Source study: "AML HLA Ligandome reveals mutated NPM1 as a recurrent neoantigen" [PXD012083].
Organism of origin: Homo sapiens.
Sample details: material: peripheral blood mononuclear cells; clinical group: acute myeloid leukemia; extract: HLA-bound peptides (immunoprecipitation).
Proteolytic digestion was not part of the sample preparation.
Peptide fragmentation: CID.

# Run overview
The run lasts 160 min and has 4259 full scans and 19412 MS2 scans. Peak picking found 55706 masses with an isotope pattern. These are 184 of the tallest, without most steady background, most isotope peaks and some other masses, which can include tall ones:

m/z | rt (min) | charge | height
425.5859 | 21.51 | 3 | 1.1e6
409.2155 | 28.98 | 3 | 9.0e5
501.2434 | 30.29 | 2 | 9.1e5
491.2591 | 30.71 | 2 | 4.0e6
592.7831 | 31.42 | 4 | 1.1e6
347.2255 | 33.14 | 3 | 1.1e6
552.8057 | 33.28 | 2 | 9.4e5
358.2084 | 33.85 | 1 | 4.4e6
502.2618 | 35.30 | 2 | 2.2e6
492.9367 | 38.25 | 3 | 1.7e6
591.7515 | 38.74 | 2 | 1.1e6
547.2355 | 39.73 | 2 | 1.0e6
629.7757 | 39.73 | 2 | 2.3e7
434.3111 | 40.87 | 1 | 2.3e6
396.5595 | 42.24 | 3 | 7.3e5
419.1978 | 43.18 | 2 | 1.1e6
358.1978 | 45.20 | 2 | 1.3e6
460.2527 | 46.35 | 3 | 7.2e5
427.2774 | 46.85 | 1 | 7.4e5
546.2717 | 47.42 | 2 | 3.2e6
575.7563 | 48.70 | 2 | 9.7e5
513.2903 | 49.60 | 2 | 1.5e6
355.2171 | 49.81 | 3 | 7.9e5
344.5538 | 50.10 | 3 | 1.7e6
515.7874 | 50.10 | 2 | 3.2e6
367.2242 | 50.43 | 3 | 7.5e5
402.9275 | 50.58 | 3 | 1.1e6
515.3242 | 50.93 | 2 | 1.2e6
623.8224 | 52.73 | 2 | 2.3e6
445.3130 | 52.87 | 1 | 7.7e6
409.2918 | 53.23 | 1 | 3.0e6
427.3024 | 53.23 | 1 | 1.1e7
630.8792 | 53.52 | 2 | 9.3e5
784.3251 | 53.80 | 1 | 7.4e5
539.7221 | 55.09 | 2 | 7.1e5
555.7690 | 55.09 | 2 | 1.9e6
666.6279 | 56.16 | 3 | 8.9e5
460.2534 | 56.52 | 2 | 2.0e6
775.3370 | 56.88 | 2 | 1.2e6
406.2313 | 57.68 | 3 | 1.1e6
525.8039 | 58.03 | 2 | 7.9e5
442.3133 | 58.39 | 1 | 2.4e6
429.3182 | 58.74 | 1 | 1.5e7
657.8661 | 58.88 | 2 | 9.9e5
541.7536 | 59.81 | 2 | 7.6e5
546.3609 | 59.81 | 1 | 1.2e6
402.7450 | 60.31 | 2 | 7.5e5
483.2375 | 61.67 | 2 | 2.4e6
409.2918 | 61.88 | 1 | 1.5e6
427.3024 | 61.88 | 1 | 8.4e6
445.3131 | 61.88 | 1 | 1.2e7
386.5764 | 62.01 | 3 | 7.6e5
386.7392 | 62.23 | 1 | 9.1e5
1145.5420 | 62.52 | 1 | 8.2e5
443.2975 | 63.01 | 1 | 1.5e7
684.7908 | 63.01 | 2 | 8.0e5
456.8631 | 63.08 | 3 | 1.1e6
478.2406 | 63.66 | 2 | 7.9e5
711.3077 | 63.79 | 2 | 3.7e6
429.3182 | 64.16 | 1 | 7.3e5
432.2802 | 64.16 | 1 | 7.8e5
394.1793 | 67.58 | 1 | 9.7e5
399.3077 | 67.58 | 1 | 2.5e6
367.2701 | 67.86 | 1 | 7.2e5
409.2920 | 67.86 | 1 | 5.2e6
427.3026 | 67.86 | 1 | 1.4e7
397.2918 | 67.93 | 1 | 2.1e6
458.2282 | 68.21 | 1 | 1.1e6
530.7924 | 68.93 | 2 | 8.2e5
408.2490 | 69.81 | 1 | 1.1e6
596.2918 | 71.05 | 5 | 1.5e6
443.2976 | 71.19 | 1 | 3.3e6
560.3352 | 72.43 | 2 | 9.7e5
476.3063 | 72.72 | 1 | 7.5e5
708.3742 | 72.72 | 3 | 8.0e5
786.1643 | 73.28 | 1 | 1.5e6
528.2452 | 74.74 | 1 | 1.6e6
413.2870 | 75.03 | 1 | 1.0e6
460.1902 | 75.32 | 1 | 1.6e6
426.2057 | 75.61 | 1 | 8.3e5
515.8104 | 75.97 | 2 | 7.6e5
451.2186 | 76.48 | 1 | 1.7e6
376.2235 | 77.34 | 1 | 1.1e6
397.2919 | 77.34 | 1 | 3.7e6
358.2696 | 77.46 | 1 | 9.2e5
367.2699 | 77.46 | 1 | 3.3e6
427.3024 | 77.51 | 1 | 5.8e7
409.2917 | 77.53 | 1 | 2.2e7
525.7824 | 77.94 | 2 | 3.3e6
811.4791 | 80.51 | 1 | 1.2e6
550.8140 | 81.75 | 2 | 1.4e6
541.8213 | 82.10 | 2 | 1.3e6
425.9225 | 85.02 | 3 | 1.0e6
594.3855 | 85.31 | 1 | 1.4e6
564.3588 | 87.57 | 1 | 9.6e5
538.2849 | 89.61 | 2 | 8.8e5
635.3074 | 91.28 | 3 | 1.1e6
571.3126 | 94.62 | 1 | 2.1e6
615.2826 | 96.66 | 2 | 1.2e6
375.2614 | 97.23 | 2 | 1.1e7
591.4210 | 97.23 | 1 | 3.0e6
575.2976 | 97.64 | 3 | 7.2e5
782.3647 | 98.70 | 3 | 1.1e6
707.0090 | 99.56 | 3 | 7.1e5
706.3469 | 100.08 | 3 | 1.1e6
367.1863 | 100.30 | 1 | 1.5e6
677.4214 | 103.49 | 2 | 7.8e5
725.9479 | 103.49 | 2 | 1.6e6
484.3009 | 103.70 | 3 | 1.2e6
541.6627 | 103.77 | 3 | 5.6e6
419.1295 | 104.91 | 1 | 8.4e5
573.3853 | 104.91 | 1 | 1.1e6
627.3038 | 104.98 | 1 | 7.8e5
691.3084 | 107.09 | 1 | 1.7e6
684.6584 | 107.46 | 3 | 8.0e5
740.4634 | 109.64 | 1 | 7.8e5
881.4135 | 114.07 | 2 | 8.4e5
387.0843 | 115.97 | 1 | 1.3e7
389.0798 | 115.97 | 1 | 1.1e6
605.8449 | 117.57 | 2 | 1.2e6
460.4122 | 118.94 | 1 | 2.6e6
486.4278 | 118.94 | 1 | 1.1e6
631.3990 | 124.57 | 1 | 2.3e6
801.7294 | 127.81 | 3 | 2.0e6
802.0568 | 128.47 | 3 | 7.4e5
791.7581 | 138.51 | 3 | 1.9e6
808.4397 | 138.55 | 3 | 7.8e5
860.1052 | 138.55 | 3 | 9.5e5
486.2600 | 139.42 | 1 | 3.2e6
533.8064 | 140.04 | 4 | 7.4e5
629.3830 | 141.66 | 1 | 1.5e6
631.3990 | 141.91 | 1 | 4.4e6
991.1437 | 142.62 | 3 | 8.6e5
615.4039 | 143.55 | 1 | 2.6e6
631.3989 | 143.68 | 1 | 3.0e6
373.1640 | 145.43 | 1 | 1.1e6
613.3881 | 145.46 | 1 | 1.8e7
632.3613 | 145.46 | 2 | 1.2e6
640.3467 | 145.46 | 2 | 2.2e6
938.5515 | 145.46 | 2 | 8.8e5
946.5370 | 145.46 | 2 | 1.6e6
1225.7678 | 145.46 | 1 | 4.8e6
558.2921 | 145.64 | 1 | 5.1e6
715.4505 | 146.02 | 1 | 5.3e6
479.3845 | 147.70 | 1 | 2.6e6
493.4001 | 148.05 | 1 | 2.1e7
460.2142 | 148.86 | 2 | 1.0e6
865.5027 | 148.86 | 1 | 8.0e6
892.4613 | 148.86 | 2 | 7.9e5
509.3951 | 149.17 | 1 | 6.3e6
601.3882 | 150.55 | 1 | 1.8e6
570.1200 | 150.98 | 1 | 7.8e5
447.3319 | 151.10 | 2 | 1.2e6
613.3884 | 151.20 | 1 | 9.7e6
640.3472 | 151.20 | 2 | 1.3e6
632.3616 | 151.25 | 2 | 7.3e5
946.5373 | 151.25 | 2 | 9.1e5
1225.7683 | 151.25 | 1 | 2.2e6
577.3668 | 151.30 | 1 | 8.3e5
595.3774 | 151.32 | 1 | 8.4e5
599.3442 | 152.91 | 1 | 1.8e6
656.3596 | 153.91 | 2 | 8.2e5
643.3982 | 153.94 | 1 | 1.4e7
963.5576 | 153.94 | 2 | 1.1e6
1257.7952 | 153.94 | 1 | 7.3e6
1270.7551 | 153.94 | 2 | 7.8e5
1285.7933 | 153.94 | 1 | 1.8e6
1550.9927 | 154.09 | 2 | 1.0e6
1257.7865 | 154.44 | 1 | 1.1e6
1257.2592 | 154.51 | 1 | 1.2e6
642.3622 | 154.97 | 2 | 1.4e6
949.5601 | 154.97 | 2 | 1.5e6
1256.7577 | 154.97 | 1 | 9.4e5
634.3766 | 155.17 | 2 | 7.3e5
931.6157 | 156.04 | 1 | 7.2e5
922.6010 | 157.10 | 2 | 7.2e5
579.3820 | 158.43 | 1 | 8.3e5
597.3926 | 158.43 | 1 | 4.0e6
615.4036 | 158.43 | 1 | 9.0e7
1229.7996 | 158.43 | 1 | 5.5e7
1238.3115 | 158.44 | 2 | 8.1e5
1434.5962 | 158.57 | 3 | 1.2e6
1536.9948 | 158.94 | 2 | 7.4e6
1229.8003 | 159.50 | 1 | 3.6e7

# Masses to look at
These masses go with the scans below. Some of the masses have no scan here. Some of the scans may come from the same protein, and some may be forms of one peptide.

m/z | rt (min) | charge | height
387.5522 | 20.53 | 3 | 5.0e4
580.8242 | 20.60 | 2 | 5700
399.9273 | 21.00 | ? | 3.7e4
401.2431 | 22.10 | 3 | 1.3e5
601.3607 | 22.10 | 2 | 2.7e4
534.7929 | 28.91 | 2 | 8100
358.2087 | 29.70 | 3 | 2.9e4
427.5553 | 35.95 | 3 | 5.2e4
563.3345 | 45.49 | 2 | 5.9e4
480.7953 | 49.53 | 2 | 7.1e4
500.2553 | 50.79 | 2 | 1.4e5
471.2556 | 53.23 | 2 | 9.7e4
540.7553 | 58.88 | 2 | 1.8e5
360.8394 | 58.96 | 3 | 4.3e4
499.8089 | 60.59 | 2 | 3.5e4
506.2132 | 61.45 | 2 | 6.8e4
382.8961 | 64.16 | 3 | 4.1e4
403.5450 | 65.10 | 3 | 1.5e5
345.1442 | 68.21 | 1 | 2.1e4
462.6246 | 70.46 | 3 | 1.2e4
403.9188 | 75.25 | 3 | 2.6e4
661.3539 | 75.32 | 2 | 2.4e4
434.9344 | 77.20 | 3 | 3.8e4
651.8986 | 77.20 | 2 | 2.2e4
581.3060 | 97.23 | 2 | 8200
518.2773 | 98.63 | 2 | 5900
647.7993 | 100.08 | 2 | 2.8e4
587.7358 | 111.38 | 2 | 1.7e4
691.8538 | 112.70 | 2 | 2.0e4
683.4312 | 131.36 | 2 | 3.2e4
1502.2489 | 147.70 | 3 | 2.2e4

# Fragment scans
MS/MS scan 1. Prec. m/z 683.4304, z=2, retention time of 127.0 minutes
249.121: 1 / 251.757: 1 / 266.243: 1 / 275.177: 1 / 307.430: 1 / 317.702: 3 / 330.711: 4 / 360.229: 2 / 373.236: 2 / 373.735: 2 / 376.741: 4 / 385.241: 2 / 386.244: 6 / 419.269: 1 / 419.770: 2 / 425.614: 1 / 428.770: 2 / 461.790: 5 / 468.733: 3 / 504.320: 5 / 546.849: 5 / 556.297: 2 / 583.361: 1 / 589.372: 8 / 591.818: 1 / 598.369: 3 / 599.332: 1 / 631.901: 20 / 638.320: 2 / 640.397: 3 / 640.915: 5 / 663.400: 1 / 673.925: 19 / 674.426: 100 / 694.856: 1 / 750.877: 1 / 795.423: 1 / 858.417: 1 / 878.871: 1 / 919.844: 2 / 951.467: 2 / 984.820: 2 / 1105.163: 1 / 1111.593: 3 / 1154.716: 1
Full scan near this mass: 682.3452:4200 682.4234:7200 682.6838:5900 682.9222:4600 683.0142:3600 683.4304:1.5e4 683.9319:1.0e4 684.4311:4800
Possible peptides: not identified

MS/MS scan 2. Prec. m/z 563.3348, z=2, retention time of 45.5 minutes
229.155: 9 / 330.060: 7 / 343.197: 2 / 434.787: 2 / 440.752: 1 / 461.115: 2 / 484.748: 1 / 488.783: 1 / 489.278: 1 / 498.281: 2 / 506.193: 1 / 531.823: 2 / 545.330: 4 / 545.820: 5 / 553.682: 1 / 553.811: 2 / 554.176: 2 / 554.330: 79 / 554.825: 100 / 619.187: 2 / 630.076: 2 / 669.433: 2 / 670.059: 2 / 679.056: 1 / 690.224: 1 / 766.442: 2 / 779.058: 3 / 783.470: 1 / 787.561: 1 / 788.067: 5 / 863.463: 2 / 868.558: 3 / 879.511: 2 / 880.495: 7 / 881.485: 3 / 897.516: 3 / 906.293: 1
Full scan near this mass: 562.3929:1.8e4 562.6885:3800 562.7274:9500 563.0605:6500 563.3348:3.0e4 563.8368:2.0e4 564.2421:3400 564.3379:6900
Possible peptides:
* QEAKKVVNPL (90%)
Source protein: Large ribosomal subunit protein eL8 (RPL7A, P62424)
Fragment annotation:
229.155 → y(2)
343.197 → y(3)
434.787 → y(8)++
440.752 → b(8)-NH3++
488.783 → b(9)-H2O++
489.278 → b(9)-NH3++
554.330 → p-H2O++
554.825 → p-NH3++
669.433 → y(6)
766.442 → b(7)-NH3
783.470 → b(7)
868.558 → y(8)
879.511 → b(8)-H2O
880.495 → b(8)-NH3
897.516 → b(8)

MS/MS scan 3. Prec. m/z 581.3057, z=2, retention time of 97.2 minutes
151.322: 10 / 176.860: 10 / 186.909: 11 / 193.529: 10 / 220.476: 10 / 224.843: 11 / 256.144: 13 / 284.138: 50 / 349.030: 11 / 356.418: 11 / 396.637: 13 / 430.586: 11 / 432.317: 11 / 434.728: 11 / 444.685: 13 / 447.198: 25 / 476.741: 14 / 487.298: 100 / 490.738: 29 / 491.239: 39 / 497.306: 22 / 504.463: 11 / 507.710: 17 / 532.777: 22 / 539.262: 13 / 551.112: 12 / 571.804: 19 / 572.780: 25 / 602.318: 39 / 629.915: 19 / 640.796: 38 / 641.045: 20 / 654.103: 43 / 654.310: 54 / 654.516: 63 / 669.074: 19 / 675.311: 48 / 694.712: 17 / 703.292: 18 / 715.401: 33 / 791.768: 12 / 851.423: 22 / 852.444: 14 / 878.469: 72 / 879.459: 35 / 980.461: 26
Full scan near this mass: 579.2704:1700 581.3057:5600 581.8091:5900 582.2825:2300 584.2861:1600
Possible peptides:
* PWYIDPSKR (99%)
Source protein: Pre-mRNA-splicing factor SLU7 (SLU7, O95391)
Fragment annotation:
256.144 → a(2)
284.138 → b(2)
447.198 → b(3)
487.298 → y(4)
532.777 → y(8)++
572.780 → p-NH3++
602.318 → y(5)
675.311 → b(5)
715.401 → y(6)
878.469 → y(7)

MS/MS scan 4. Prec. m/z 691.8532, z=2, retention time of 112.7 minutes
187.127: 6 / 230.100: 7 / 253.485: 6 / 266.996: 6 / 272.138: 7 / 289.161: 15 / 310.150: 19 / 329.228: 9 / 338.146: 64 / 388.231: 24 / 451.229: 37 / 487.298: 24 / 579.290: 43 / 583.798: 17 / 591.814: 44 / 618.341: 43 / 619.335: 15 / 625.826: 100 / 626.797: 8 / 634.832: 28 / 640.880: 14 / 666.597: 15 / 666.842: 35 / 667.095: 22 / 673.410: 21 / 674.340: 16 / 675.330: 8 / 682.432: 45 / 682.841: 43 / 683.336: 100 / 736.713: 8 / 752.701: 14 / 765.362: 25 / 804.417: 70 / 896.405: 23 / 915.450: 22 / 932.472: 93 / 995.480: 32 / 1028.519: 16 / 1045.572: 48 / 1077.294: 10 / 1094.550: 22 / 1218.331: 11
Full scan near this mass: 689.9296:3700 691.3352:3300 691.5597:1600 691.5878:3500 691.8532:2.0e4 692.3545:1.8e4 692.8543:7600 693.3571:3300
Possible peptides:
* [+42.0106]-SAHLQWMVVRN (99%)
Source protein: Large ribosomal subunit protein eL28 (RPL28, P46779)
Fragment annotation:
272.138 → y(2)-NH3
289.161 → y(2)
310.150 → a(3)
338.146 → b(3)
388.231 → y(3)
451.229 → b(4)
487.298 → y(4)
579.290 → b(5)
591.814 → y(9)++
618.341 → y(5)
625.826 → b(10)++
682.841 → p-H2O++
683.336 → p-NH3++
765.362 → b(6)
804.417 → y(6)
896.405 → b(7)
915.450 → y(7)-NH3
932.472 → y(7)
995.480 → b(8)
1028.519 → y(8)-NH3
1045.572 → y(8)
1094.550 → b(9)

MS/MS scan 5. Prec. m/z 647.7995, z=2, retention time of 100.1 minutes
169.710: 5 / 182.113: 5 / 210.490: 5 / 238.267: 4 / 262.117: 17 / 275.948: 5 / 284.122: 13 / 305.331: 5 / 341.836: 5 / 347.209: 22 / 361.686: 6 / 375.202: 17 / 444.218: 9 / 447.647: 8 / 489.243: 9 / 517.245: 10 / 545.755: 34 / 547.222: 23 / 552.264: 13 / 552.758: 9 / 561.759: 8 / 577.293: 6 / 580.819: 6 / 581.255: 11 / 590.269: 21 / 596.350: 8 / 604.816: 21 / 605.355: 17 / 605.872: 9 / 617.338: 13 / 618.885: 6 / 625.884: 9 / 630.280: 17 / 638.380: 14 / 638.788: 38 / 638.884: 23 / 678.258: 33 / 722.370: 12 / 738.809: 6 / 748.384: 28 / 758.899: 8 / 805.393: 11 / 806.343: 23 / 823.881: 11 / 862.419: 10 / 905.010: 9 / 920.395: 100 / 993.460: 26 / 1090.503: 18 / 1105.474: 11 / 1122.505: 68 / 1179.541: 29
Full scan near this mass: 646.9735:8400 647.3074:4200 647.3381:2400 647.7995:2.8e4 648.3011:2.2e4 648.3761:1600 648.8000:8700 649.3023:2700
Possible peptides:
* GFGINKMGGMEGP (99%)
Source protein: Heterogeneous nuclear ribonucleoprotein M (HNRNPM, P52272)
Fragment annotation:
262.117 → b(3)
284.122 → y(3)-H2O
347.209 → a(4)
375.202 → b(4)
489.243 → b(5)
517.245 → y(10)++
545.755 → y(11)++
547.222 → y(6)
552.758 → b(11)-H2O++
561.759 → b(11)++
581.255 → b(12)-H2O++
590.269 → b(12)++
617.338 → b(6)
638.788 → p-H2O++
678.258 → y(7)
748.384 → b(7)
805.393 → b(8)
806.343 → y(8)
862.419 → b(9)
920.395 → y(9)
993.460 → b(10)
1090.503 → y(11)
1105.474 → b(11)-NH3
1122.505 → b(11)
1179.541 → b(12)

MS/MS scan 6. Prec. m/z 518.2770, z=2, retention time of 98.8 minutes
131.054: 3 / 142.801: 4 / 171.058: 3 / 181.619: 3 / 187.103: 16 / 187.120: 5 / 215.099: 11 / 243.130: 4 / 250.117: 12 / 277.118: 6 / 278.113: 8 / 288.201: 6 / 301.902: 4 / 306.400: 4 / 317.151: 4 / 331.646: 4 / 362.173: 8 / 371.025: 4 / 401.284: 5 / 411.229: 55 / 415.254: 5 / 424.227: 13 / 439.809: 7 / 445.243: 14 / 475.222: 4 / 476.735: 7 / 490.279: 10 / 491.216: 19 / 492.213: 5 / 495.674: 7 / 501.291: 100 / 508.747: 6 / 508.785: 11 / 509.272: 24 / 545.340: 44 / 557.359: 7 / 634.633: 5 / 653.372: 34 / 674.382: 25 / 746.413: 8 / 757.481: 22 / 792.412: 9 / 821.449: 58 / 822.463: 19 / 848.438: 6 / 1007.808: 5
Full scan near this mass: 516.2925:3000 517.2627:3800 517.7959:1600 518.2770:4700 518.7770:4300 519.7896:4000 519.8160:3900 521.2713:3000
Possible peptides:
* DVFEGSIIR (95%)
Source protein: Exosome RNA helicase MTR4 (MTREX, P42285)
Fragment annotation:
215.099 → b(2)
288.201 → y(2)
362.173 → b(3)
401.284 → y(3)
411.229 → y(7)++
491.216 → b(4)
509.272 → p-H2O++
545.340 → y(5)
674.382 → y(6)
821.449 → y(7)

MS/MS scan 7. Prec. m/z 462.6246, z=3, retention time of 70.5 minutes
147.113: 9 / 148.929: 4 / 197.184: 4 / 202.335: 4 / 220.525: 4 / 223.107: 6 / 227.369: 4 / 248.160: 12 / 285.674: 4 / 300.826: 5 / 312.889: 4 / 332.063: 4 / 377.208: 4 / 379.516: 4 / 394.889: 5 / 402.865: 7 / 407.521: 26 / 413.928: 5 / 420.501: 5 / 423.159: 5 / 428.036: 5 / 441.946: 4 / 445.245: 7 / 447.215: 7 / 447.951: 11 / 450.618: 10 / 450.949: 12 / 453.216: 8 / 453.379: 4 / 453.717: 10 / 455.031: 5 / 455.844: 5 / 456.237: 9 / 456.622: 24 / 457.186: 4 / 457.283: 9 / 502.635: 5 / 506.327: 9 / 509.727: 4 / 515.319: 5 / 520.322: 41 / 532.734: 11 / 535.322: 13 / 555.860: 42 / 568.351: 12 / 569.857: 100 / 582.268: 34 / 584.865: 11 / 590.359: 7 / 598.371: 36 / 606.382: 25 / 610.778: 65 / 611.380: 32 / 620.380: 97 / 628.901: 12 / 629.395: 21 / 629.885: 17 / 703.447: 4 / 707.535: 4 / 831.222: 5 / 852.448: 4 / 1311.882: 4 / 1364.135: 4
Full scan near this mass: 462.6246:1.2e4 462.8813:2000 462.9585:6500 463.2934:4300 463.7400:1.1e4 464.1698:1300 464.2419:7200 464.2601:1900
Possible peptides:
* SIRGRILSGVVTK (99%)
Source protein: Small ribosomal subunit protein uS17 (RPS11, P62280)
Fragment annotation:
147.113 → y(1)
248.160 → y(2)
285.674 → b(5)++
456.622 → p-H2O+++
506.327 → y(10)-H2O++
515.319 → y(10)++
520.322 → b(10)++
569.857 → b(11)++
584.865 → y(11)-NH3++
590.359 → y(6)
611.380 → b(12)-H2O++
620.380 → b(12)++
703.447 → y(7)

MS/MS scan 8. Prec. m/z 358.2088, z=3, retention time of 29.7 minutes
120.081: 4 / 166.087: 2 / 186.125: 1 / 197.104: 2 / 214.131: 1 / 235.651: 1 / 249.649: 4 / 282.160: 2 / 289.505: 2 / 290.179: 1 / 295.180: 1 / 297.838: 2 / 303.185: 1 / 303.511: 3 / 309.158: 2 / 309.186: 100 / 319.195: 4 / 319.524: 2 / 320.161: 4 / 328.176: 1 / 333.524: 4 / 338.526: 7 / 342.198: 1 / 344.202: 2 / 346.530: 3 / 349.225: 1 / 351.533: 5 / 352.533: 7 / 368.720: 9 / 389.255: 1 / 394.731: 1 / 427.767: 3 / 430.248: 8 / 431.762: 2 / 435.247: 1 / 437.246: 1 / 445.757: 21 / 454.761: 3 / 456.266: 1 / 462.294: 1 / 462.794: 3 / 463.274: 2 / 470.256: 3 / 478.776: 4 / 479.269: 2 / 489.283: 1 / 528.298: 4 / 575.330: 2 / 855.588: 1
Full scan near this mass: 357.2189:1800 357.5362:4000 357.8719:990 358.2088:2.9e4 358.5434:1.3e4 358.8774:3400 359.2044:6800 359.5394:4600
Possible peptides:
* GRAGRVRPGF (99%)
Source protein: ATP-dependent RNA helicase A (DHX9, Q08211)
Fragment annotation:
120.081 → F immonium
166.087 → y(1)
197.104 → b(2)-NH3
214.131 → b(2)
249.649 → b(5)++
290.179 → b(6)-H2O++
320.161 → y(3)
352.533 → p-NH3+++
368.720 → b(7)-NH3++
394.731 → y(7)++
430.248 → y(8)++
445.757 → b(9)-NH3++
575.330 → y(5)

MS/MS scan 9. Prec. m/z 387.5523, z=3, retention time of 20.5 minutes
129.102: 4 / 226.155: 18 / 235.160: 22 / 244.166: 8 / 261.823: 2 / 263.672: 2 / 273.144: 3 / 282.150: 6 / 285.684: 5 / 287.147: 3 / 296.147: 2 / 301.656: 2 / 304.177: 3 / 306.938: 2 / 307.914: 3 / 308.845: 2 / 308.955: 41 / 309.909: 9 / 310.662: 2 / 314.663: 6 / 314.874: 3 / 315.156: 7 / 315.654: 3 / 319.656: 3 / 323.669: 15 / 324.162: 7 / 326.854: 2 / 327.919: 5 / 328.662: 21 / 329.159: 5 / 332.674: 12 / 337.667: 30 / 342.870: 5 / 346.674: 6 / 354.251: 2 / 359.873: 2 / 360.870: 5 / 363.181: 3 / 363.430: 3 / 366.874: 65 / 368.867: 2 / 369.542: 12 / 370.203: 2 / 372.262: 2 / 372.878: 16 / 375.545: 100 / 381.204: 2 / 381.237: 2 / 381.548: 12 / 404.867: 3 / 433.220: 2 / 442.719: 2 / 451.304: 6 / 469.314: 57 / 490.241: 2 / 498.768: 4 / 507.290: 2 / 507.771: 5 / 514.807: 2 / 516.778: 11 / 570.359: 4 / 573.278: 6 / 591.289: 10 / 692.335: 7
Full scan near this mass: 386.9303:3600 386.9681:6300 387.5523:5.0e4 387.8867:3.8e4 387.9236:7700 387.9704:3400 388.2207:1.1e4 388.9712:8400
Possible peptides:
* FREGTTPKPK (99%)
Source protein: Large ribosomal subunit protein eL37 (RPL37, P61927)
Fragment annotation:
129.102 → y(1)-H2O
226.155 → y(2)-H2O
235.160 → y(4)++
244.166 → y(2)
285.684 → y(5)++
287.147 → b(2)-NH3
296.147 → b(5)++
304.177 → b(2)
337.667 → b(6)-H2O++
346.674 → b(6)++
354.251 → y(3)-H2O
372.262 → y(3)
381.548 → p-H2O+++
433.220 → b(3)
451.304 → y(4)-H2O
469.314 → y(4)
490.241 → b(4)
498.768 → b(9)-H2O++
507.290 → y(9)++
507.771 → b(9)++
570.359 → y(5)
573.278 → b(5)-H2O
591.289 → b(5)
692.335 → b(6)

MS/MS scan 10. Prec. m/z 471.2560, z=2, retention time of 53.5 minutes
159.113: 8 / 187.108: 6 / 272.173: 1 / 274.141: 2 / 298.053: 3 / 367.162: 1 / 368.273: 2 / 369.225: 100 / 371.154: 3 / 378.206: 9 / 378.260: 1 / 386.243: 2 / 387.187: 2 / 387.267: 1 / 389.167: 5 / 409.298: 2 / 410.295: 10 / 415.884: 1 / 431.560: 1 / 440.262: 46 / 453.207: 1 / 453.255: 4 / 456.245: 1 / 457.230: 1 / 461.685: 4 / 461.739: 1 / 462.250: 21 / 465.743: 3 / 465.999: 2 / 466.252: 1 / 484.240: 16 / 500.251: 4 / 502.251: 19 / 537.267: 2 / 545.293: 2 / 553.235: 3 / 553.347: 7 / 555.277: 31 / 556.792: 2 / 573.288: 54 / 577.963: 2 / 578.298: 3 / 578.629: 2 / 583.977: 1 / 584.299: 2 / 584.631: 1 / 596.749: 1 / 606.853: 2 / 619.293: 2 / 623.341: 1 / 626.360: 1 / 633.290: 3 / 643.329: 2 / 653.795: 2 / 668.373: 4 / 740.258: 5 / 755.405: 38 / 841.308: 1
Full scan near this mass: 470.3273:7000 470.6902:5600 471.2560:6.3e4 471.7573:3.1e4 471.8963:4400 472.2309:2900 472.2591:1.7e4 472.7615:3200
Possible peptides:
* SVSDLAPPR (99%)
Source protein: Anaphase-promoting complex subunit 16 (ANAPC16, Q96DE5)
Fragment annotation:
159.113 → a(2)
187.108 → b(2)
272.173 → y(2)
274.141 → b(3)
369.225 → y(3)
371.154 → b(4)-H2O
378.206 → y(7)++
387.187 → internal SDLA
389.167 → b(4)
440.262 → y(4)
462.250 → p-H2O++
484.240 → b(5)-H2O
502.251 → b(5)
545.293 → a(6)
553.347 → y(5)
555.277 → b(6)-H2O
573.288 → b(6)
668.373 → y(6)
755.405 → y(7)

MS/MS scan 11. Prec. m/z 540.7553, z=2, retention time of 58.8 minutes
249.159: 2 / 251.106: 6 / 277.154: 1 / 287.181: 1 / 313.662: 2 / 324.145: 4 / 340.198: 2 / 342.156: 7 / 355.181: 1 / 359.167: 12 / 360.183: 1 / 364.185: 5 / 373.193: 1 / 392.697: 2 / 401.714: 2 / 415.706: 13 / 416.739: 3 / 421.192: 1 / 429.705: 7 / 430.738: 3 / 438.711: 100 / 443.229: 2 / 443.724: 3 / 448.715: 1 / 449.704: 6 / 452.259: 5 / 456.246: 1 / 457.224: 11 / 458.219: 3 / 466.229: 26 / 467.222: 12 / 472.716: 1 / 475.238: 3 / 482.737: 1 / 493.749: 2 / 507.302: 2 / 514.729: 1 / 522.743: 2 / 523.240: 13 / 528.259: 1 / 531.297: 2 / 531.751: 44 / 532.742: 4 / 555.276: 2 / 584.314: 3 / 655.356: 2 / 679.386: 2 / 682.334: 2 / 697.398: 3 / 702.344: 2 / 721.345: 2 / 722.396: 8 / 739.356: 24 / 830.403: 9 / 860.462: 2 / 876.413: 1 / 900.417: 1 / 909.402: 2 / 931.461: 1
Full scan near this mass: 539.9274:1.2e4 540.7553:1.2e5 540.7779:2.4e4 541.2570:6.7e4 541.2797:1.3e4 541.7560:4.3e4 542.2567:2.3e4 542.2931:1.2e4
Possible peptides:
* FGHGRFQTM (99%)
Source protein: Large ribosomal subunit protein uL3 (RPL3, P39023)
Fragment annotation:
251.106 → y(2)
324.145 → b(3)-H2O
342.156 → b(3)
415.706 → b(7)++
429.705 → y(7)-H2O++
438.711 → y(7)++
457.224 → b(8)-H2O++
458.219 → y(8)-H2O++
466.229 → b(8)++
467.222 → y(8)++
531.751 → p-H2O++
555.276 → b(5)
682.334 → y(5)
702.344 → b(6)
721.345 → y(6)-H2O
739.356 → y(6)
830.403 → b(7)
876.413 → y(7)
931.461 → b(8)
Further peaks fit a co-eluting peptide: SRDPKLYAM (2+), giving b(3) 359.167, b(5) 584.314, b(6) 697.398, b(7) 860.462

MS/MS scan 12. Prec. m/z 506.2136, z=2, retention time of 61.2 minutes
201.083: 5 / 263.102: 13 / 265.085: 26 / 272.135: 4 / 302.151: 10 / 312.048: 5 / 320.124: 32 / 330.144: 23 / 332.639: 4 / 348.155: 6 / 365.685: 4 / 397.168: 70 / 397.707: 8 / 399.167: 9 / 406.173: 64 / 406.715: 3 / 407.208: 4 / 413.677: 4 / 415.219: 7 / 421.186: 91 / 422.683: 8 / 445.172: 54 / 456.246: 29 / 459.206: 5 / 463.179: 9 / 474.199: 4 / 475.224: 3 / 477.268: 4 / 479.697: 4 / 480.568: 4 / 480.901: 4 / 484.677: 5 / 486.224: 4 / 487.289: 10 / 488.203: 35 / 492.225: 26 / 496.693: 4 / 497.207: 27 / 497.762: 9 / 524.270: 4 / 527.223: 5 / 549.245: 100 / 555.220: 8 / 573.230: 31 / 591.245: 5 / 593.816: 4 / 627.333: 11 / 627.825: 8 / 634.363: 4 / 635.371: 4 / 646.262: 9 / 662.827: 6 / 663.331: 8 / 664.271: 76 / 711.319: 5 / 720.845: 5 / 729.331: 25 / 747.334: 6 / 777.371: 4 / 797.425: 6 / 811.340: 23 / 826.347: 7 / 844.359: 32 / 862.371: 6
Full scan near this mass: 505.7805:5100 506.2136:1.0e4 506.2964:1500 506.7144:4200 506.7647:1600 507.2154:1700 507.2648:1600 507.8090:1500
Possible peptides:
* EAFDGARDM (99%)
Source protein: Serum amyloid A-1 protein (SAA1, P0DJI8) (or a close relative)
Fragment annotation:
263.102 → internal FD
265.085 → y(2)
272.135 → internal RD
320.124 → internal FDG
330.144 → b(3)-H2O
332.639 → y(6)++
348.155 → b(3)
397.168 → y(7)-H2O++
406.173 → y(7)++
421.186 → y(3)
422.683 → b(8)-H2O++
445.172 → b(4)-H2O
463.179 → b(4)
492.225 → y(4)
497.207 → p-H2O++
549.245 → y(5)
573.230 → b(6)-H2O
591.245 → b(6)
646.262 → y(6)-H2O
664.271 → y(6)
729.331 → b(7)-H2O
747.334 → b(7)
811.340 → y(7)
844.359 → b(8)-H2O
862.371 → b(8)

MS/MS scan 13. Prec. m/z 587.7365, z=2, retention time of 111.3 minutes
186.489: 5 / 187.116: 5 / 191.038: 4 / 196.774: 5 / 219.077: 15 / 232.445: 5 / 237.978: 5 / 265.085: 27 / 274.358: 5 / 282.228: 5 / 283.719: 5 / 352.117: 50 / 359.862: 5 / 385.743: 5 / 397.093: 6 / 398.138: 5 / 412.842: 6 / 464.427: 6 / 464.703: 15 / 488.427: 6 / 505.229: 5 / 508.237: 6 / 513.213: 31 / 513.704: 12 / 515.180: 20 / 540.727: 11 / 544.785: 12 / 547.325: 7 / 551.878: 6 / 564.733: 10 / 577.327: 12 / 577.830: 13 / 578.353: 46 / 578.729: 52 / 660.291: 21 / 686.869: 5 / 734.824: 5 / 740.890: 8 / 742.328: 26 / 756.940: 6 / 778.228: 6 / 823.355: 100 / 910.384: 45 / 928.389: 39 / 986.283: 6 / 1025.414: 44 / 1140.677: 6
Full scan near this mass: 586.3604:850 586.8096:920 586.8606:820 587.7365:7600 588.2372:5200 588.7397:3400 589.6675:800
Possible peptides:
* DMWRAYSDM (99%)
Source protein: Serum amyloid A-1 protein (SAA1, P0DJI8) (or a close relative)
Fragment annotation:
219.077 → a(2)
265.085 → y(2)
352.117 → y(3)
464.703 → y(7)++
513.213 → b(8)++
515.180 → y(4)
578.729 → p-H2O++
660.291 → b(5)
823.355 → b(6)
910.384 → b(7)
928.389 → y(7)
1025.414 → b(8)

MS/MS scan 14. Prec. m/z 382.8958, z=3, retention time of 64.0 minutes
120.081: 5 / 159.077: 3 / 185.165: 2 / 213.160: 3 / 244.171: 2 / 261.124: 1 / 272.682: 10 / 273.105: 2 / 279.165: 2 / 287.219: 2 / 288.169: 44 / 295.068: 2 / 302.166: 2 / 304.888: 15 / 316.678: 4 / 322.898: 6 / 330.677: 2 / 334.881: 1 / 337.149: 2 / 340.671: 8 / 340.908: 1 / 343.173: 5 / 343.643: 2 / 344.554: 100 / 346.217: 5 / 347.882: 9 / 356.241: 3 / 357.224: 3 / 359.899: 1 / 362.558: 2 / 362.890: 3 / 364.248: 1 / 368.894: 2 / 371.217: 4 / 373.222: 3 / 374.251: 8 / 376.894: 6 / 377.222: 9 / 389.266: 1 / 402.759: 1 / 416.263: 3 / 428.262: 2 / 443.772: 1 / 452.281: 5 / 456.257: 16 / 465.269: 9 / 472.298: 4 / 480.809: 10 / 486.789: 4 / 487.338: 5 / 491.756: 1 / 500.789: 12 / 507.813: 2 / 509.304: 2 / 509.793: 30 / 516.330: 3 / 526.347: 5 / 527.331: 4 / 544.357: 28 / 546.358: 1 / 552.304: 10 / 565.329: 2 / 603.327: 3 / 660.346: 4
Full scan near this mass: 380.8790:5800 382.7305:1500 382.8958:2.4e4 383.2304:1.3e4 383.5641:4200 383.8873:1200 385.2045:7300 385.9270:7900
Possible peptides:
* QKQAFGRLAK (70%)
* QKQAFGLRAK (25%)
The peaks leave doubt about the order of one residue pair.
Source protein: Probable ATP-dependent RNA helicase DHX34 (DHX34, Q14147), if the peptide is right
Fragment annotation under the best match:
120.081 → b(2)-H2O++
244.171 → y(4)++
272.682 → y(5)++
302.166 → b(5)++
330.677 → b(6)++
346.217 → y(6)++
357.224 → a(3)
373.222 → y(7)-NH3++
376.894 → p-H2O+++
377.222 → p-NH3+++
428.262 → a(4)
456.257 → b(4)
465.269 → b(8)++
487.338 → y(4)
500.789 → b(9)++
527.331 → y(5)-NH3
544.357 → y(5)
603.327 → b(5)
660.346 → b(6)

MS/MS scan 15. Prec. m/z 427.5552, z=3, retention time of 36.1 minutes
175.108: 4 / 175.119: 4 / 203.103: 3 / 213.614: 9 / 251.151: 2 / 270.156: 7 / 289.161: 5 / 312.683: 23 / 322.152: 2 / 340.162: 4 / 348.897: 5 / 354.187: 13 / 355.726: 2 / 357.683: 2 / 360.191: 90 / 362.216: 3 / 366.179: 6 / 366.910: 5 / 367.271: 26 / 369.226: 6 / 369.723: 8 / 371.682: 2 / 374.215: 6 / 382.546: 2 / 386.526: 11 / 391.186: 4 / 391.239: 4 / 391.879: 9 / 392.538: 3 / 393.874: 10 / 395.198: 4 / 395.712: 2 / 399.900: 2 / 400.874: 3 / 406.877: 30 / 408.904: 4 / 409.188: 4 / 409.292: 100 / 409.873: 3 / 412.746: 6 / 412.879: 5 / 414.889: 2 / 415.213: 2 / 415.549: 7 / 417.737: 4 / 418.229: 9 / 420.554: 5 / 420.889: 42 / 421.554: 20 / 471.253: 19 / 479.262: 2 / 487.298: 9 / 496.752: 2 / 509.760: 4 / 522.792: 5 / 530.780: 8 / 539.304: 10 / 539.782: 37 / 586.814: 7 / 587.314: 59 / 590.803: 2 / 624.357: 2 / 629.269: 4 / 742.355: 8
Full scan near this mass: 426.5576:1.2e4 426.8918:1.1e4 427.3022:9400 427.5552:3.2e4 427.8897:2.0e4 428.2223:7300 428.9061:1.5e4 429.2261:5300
Possible peptides:
* TTHSMALIHNR (99%)
Source protein: DNA replication licensing factor MCM4 (MCM4, P33991)
Fragment annotation:
175.108 → a(2)
175.119 → y(1)
203.103 → b(2)
213.614 → y(3)++
270.156 → y(4)++
289.161 → y(2)
322.152 → b(3)-H2O
340.162 → b(3)
360.191 → y(9)+++
362.216 → y(6)++
371.682 → b(7)++
393.874 → y(10)+++
421.554 → p-H2O+++
471.253 → y(8)++
496.752 → b(9)++
530.780 → y(9)-H2O++
539.304 → y(4)
539.782 → y(9)++
629.269 → b(6)
742.355 → b(7)

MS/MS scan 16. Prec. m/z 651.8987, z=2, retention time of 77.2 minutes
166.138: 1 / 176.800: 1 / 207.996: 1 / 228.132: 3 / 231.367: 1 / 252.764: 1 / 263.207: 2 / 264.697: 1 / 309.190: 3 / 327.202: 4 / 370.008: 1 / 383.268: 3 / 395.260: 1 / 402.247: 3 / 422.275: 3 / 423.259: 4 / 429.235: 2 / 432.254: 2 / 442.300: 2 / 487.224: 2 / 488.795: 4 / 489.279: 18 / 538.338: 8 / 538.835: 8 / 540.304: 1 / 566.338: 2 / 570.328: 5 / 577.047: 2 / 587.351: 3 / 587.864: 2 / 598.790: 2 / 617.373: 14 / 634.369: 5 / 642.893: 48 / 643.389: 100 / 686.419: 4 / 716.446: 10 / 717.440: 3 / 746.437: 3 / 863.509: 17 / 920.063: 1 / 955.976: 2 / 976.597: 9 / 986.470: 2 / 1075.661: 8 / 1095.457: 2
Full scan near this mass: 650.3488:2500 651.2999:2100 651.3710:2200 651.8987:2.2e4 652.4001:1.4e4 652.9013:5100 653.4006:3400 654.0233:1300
Possible peptides:
* QVVIFVKSVQR (99%)
Source protein: Spliceosome RNA helicase DDX39B (DDX39B, Q13838)
Fragment annotation:
228.132 → b(2)
309.190 → y(5)++
327.202 → b(3)
402.247 → y(3)
422.275 → b(4)-H2O
423.259 → b(4)-NH3
432.254 → y(7)++
488.795 → y(8)++
489.279 → y(4)
538.338 → y(9)++
538.835 → y(9)++ M+1
570.328 → b(5)-NH3
587.351 → b(5)
587.864 → y(10)++
617.373 → y(5)
642.893 → p-H2O++
643.389 → p-NH3++
686.419 → b(6)
716.446 → y(6)
863.509 → y(7)
976.597 → y(8)
1075.661 → y(9)

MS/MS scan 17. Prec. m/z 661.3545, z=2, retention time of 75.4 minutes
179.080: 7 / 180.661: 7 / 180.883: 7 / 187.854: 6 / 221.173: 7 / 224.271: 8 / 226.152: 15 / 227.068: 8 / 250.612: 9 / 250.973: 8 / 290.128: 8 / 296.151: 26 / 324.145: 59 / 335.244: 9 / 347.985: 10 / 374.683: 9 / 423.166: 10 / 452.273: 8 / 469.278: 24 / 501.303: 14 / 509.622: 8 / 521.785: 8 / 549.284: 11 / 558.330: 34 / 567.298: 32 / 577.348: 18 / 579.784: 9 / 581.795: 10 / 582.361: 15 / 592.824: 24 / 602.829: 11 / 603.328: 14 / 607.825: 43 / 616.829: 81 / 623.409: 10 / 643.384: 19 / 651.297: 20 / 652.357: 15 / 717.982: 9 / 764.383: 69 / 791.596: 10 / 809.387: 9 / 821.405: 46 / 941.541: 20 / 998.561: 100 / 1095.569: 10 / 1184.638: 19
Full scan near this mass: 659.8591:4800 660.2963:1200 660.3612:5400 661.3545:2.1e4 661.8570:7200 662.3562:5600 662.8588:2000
Possible peptides:
* HWGGNVLGPKSVA (99%)
Source protein: Large ribosomal subunit protein eL8 (RPL7A, P62424)
Fragment annotation:
296.151 → a(2)
324.145 → b(2)
501.303 → y(5)
558.330 → y(6)
567.298 → b(11)++
592.824 → y(12)++
607.825 → b(12)-H2O++
616.829 → b(12)++
651.297 → b(6)
764.383 → b(7)
821.405 → b(8)
941.541 → y(10)
998.561 → y(11)
1184.638 → y(12)

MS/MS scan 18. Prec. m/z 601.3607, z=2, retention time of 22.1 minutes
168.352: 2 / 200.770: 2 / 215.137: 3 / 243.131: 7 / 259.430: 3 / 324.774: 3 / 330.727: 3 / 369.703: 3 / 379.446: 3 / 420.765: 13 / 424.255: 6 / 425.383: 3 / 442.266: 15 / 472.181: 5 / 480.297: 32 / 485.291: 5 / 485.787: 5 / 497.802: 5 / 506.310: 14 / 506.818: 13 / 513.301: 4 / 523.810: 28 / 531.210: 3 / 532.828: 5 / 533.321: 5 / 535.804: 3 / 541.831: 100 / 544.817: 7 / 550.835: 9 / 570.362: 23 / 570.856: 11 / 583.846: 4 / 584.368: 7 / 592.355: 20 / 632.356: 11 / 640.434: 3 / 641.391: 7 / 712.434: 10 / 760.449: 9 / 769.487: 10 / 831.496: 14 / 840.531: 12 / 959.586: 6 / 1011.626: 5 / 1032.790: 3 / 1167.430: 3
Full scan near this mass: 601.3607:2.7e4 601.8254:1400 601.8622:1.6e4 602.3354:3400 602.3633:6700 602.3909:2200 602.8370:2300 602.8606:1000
Possible peptides:
* LEKAKAKELAT (99%)
Source protein: Large ribosomal subunit protein eL8 (RPL7A, P62424)
Fragment annotation:
215.137 → a(2)
243.131 → b(2)
424.255 → b(4)-H2O
442.266 → b(4)
480.297 → y(9)++
497.802 → b(9)-NH3++
506.310 → b(9)++
532.828 → b(10)-H2O++
533.321 → b(10)-NH3++
535.804 → y(10)-H2O++
541.831 → b(10)++
544.817 → y(10)++
570.362 → b(5)
592.355 → p-H2O++
632.356 → y(6)
641.391 → b(6)
760.449 → y(7)
769.487 → b(7)
831.496 → y(8)
959.586 → y(9)
1011.626 → b(9)

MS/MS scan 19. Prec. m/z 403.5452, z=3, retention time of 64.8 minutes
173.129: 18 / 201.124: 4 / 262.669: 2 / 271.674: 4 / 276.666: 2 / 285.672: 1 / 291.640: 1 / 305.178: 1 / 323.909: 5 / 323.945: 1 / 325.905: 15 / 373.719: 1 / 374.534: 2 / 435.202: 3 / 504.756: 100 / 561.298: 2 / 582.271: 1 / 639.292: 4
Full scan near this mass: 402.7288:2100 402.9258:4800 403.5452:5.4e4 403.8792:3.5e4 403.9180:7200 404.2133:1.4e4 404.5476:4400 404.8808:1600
Possible peptides:
* LSHPM[+15.9949]QGPGLR (60%)
Source protein: Fidgetin (FIGN, Q5HY92), if the peptide is right
Fragment annotation:
173.129 → a(2)
201.124 → b(2)
291.640 → b(5)++
504.756 → y(9)++
582.271 → b(5)

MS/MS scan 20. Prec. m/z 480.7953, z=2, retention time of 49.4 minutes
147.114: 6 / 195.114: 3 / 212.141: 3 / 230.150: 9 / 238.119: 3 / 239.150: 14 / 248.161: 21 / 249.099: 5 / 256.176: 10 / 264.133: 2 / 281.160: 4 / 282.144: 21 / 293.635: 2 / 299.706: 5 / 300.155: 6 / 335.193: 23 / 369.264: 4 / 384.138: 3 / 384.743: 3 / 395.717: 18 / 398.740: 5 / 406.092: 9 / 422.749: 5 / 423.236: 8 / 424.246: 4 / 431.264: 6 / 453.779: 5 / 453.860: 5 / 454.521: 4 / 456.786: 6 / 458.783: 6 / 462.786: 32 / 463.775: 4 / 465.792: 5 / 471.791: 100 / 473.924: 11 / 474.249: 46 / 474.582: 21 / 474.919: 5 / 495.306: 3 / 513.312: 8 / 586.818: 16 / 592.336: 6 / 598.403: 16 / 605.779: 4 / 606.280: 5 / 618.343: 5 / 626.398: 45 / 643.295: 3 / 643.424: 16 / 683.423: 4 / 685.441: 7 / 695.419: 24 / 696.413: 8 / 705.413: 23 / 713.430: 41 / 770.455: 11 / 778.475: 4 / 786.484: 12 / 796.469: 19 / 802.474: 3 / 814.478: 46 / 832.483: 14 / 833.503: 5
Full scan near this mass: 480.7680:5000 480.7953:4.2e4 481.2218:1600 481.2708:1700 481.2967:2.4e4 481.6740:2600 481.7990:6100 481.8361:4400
Possible peptides:
* VRLGSLSTK (99%)
Source protein: Perilipin-2 (PLIN2, Q99541)
Fragment annotation:
147.114 → y(1)
230.150 → y(2)-H2O
239.150 → b(2)-NH3
248.161 → y(2)
256.176 → b(2)
335.193 → y(3)
369.264 → b(3)
398.740 → b(8)-H2O++
422.749 → y(8)-NH3++
431.264 → y(8)++
471.791 → p-H2O++
495.306 → b(5)-H2O
513.312 → b(5)
592.336 → y(6)
598.403 → a(6)
626.398 → b(6)
685.441 → a(7)
695.419 → b(7)-H2O
696.413 → b(7)-NH3
705.413 → y(7)
713.430 → b(7)
786.484 → a(8)
796.469 → b(8)-H2O
814.478 → b(8)

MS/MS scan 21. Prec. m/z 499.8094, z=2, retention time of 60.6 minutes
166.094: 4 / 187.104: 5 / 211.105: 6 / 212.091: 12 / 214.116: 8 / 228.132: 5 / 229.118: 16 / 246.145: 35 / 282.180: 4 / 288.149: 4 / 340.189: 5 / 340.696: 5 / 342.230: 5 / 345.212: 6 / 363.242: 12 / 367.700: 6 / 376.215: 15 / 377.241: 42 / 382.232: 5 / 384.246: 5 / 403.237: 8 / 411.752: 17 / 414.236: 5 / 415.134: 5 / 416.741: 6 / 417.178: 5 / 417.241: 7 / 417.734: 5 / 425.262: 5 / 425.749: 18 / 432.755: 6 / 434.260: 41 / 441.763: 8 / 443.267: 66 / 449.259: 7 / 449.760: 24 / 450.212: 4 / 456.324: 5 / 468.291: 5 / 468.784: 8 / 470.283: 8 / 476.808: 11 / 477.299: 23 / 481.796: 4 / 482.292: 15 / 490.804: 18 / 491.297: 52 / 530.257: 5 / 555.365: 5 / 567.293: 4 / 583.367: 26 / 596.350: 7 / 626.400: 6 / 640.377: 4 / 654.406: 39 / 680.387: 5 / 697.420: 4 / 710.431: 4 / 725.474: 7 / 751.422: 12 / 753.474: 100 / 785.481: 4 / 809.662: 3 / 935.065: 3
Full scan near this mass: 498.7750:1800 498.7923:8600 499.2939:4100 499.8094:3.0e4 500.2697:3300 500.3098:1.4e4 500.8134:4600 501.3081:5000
Possible peptides:
* GRKQLAVNL (99%)
Source protein: Methyltransferase-like protein 25B (METTL25B, Q96FB5)
Fragment annotation:
229.118 → y(2)-NH3
246.145 → y(2)
342.230 → b(3)
345.212 → y(3)
377.241 → b(7)++
425.262 → b(8)-H2O++
425.749 → b(8)-NH3++
434.260 → b(8)++
470.283 → b(4)
490.804 → p-H2O++
491.297 → p-NH3++
583.367 → b(5)
654.406 → b(6)
725.474 → a(7)
753.474 → b(7)
785.481 → y(7)

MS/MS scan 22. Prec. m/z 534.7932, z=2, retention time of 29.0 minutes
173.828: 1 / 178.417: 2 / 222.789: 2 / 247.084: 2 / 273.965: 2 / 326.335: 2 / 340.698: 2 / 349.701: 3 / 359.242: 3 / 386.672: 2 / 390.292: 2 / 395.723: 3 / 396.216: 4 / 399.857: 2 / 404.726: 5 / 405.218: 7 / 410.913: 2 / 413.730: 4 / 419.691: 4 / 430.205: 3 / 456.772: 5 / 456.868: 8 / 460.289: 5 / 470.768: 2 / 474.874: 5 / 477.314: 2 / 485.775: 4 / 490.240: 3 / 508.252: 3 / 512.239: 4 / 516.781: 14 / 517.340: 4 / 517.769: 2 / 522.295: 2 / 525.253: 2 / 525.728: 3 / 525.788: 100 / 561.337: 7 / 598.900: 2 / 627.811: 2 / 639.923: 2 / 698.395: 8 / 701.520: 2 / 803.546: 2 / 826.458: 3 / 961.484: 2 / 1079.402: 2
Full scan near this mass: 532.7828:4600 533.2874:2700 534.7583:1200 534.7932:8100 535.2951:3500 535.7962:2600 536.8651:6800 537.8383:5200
Possible peptides:
* EIQHTTALR (99%)
Source protein: E3 ubiquitin-protein ligase TRIM65 (TRIM65, Q6PJ69)
Fragment annotation:
340.698 → y(6)-H2O++
349.701 → y(6)++
359.242 → y(3)
404.726 → y(7)-H2O++
405.218 → y(7)-NH3++
413.730 → y(7)++
460.289 → y(4)
490.240 → b(4)-H2O
508.252 → b(4)
525.788 → p-H2O++
561.337 → y(5)
698.395 → y(6)
826.458 → y(7)

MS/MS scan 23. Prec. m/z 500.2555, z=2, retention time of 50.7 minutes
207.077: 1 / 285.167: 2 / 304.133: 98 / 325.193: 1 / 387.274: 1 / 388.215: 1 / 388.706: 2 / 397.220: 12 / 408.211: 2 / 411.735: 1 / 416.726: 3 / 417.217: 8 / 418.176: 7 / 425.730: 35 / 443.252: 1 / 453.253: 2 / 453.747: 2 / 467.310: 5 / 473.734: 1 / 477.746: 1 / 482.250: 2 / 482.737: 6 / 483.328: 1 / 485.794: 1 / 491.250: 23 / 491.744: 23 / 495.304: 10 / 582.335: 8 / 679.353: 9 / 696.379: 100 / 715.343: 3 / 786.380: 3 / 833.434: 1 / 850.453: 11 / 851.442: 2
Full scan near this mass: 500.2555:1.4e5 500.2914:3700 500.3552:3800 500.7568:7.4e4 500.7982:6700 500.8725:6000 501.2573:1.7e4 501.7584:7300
Possible peptides:
* GRAPISNPGM (99%)
Source protein: Replication protein A 32 kDa subunit (RPA2, P15927)
Fragment annotation:
207.077 → y(2)
285.167 → b(3)
304.133 → y(3)
388.215 → b(8)-H2O++
388.706 → b(8)-NH3++
397.220 → b(8)++
416.726 → b(9)-H2O++
417.217 → b(9)-NH3++
418.176 → y(4)
425.730 → b(9)++
467.310 → a(5)
491.250 → p-H2O++
491.744 → p-NH3++
495.304 → b(5)
582.335 → b(6)
679.353 → b(7)-NH3
696.379 → b(7)
715.343 → y(7)
786.380 → y(8)
833.434 → b(9)-NH3
850.453 → b(9)

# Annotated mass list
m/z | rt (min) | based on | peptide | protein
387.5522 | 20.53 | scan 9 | FREGTTPKPK | RPL37
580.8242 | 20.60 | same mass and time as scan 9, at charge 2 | FREGTTPKPK | RPL37
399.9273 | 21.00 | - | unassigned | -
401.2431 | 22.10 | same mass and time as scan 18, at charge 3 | LEKAKAKELAT | RPL7A
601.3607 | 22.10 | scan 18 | LEKAKAKELAT | RPL7A
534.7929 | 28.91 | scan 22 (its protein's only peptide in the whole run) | EIQHTTALR | TRIM65 (rests on one peptide)
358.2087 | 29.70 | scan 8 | GRAGRVRPGF | DHX9
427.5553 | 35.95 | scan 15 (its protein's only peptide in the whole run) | TTHSMALIHNR | MCM4 (rests on one peptide)
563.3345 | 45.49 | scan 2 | QEAKKVVNPL | RPL7A
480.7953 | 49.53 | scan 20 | VRLGSLSTK | PLIN2
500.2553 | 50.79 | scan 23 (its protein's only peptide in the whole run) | GRAPISNPGM | RPA2 (rests on one peptide)
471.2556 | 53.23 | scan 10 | SVSDLAPPR | ANAPC16
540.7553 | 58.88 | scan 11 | FGHGRFQTM | RPL3
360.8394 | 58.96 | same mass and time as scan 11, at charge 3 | FGHGRFQTM | RPL3
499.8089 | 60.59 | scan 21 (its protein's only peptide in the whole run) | GRKQLAVNL | METTL25B (rests on one peptide)
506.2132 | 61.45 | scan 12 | EAFDGARDM | SAA1 (or a close relative)
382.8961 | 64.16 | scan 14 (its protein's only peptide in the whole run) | QKQAFGRLAK (uncertain) | DHX34, if the peptide is right (rests on one peptide)
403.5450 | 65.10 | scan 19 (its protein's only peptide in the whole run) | LSHPM[+15.9949]QGPGLR (uncertain) | FIGN, if the peptide is right (rests on one peptide)
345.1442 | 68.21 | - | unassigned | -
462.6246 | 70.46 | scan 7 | SIRGRILSGVVTK | RPS11
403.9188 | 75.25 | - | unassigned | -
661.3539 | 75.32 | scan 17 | HWGGNVLGPKSVA | RPL7A
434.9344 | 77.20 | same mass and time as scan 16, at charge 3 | QVVIFVKSVQR | DDX39B
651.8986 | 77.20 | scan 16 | QVVIFVKSVQR | DDX39B
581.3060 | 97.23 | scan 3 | PWYIDPSKR | SLU7
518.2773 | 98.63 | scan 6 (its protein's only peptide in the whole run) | DVFEGSIIR | MTREX (rests on one peptide)
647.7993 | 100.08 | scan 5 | GFGINKMGGMEGP | HNRNPM
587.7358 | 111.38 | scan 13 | DMWRAYSDM | SAA1 (or a close relative)
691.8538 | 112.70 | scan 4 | [+42.0106]-SAHLQWMVVRN | RPL28
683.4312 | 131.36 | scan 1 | unassigned | -
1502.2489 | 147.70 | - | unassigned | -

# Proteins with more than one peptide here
- Scans 2, 17 and 18: 3 peptides of Large ribosomal subunit protein eL8 (RPL7A, P62424). These scans cover residues 22-31, 236-248 and 253-263 of its 266 residues.
- Scans 12 and 13: 2 peptides of Serum amyloid A-1 protein (SAA1, P0DJI8). These scans cover residues 27-42 of its 122 residues. Each could also come from a close relative.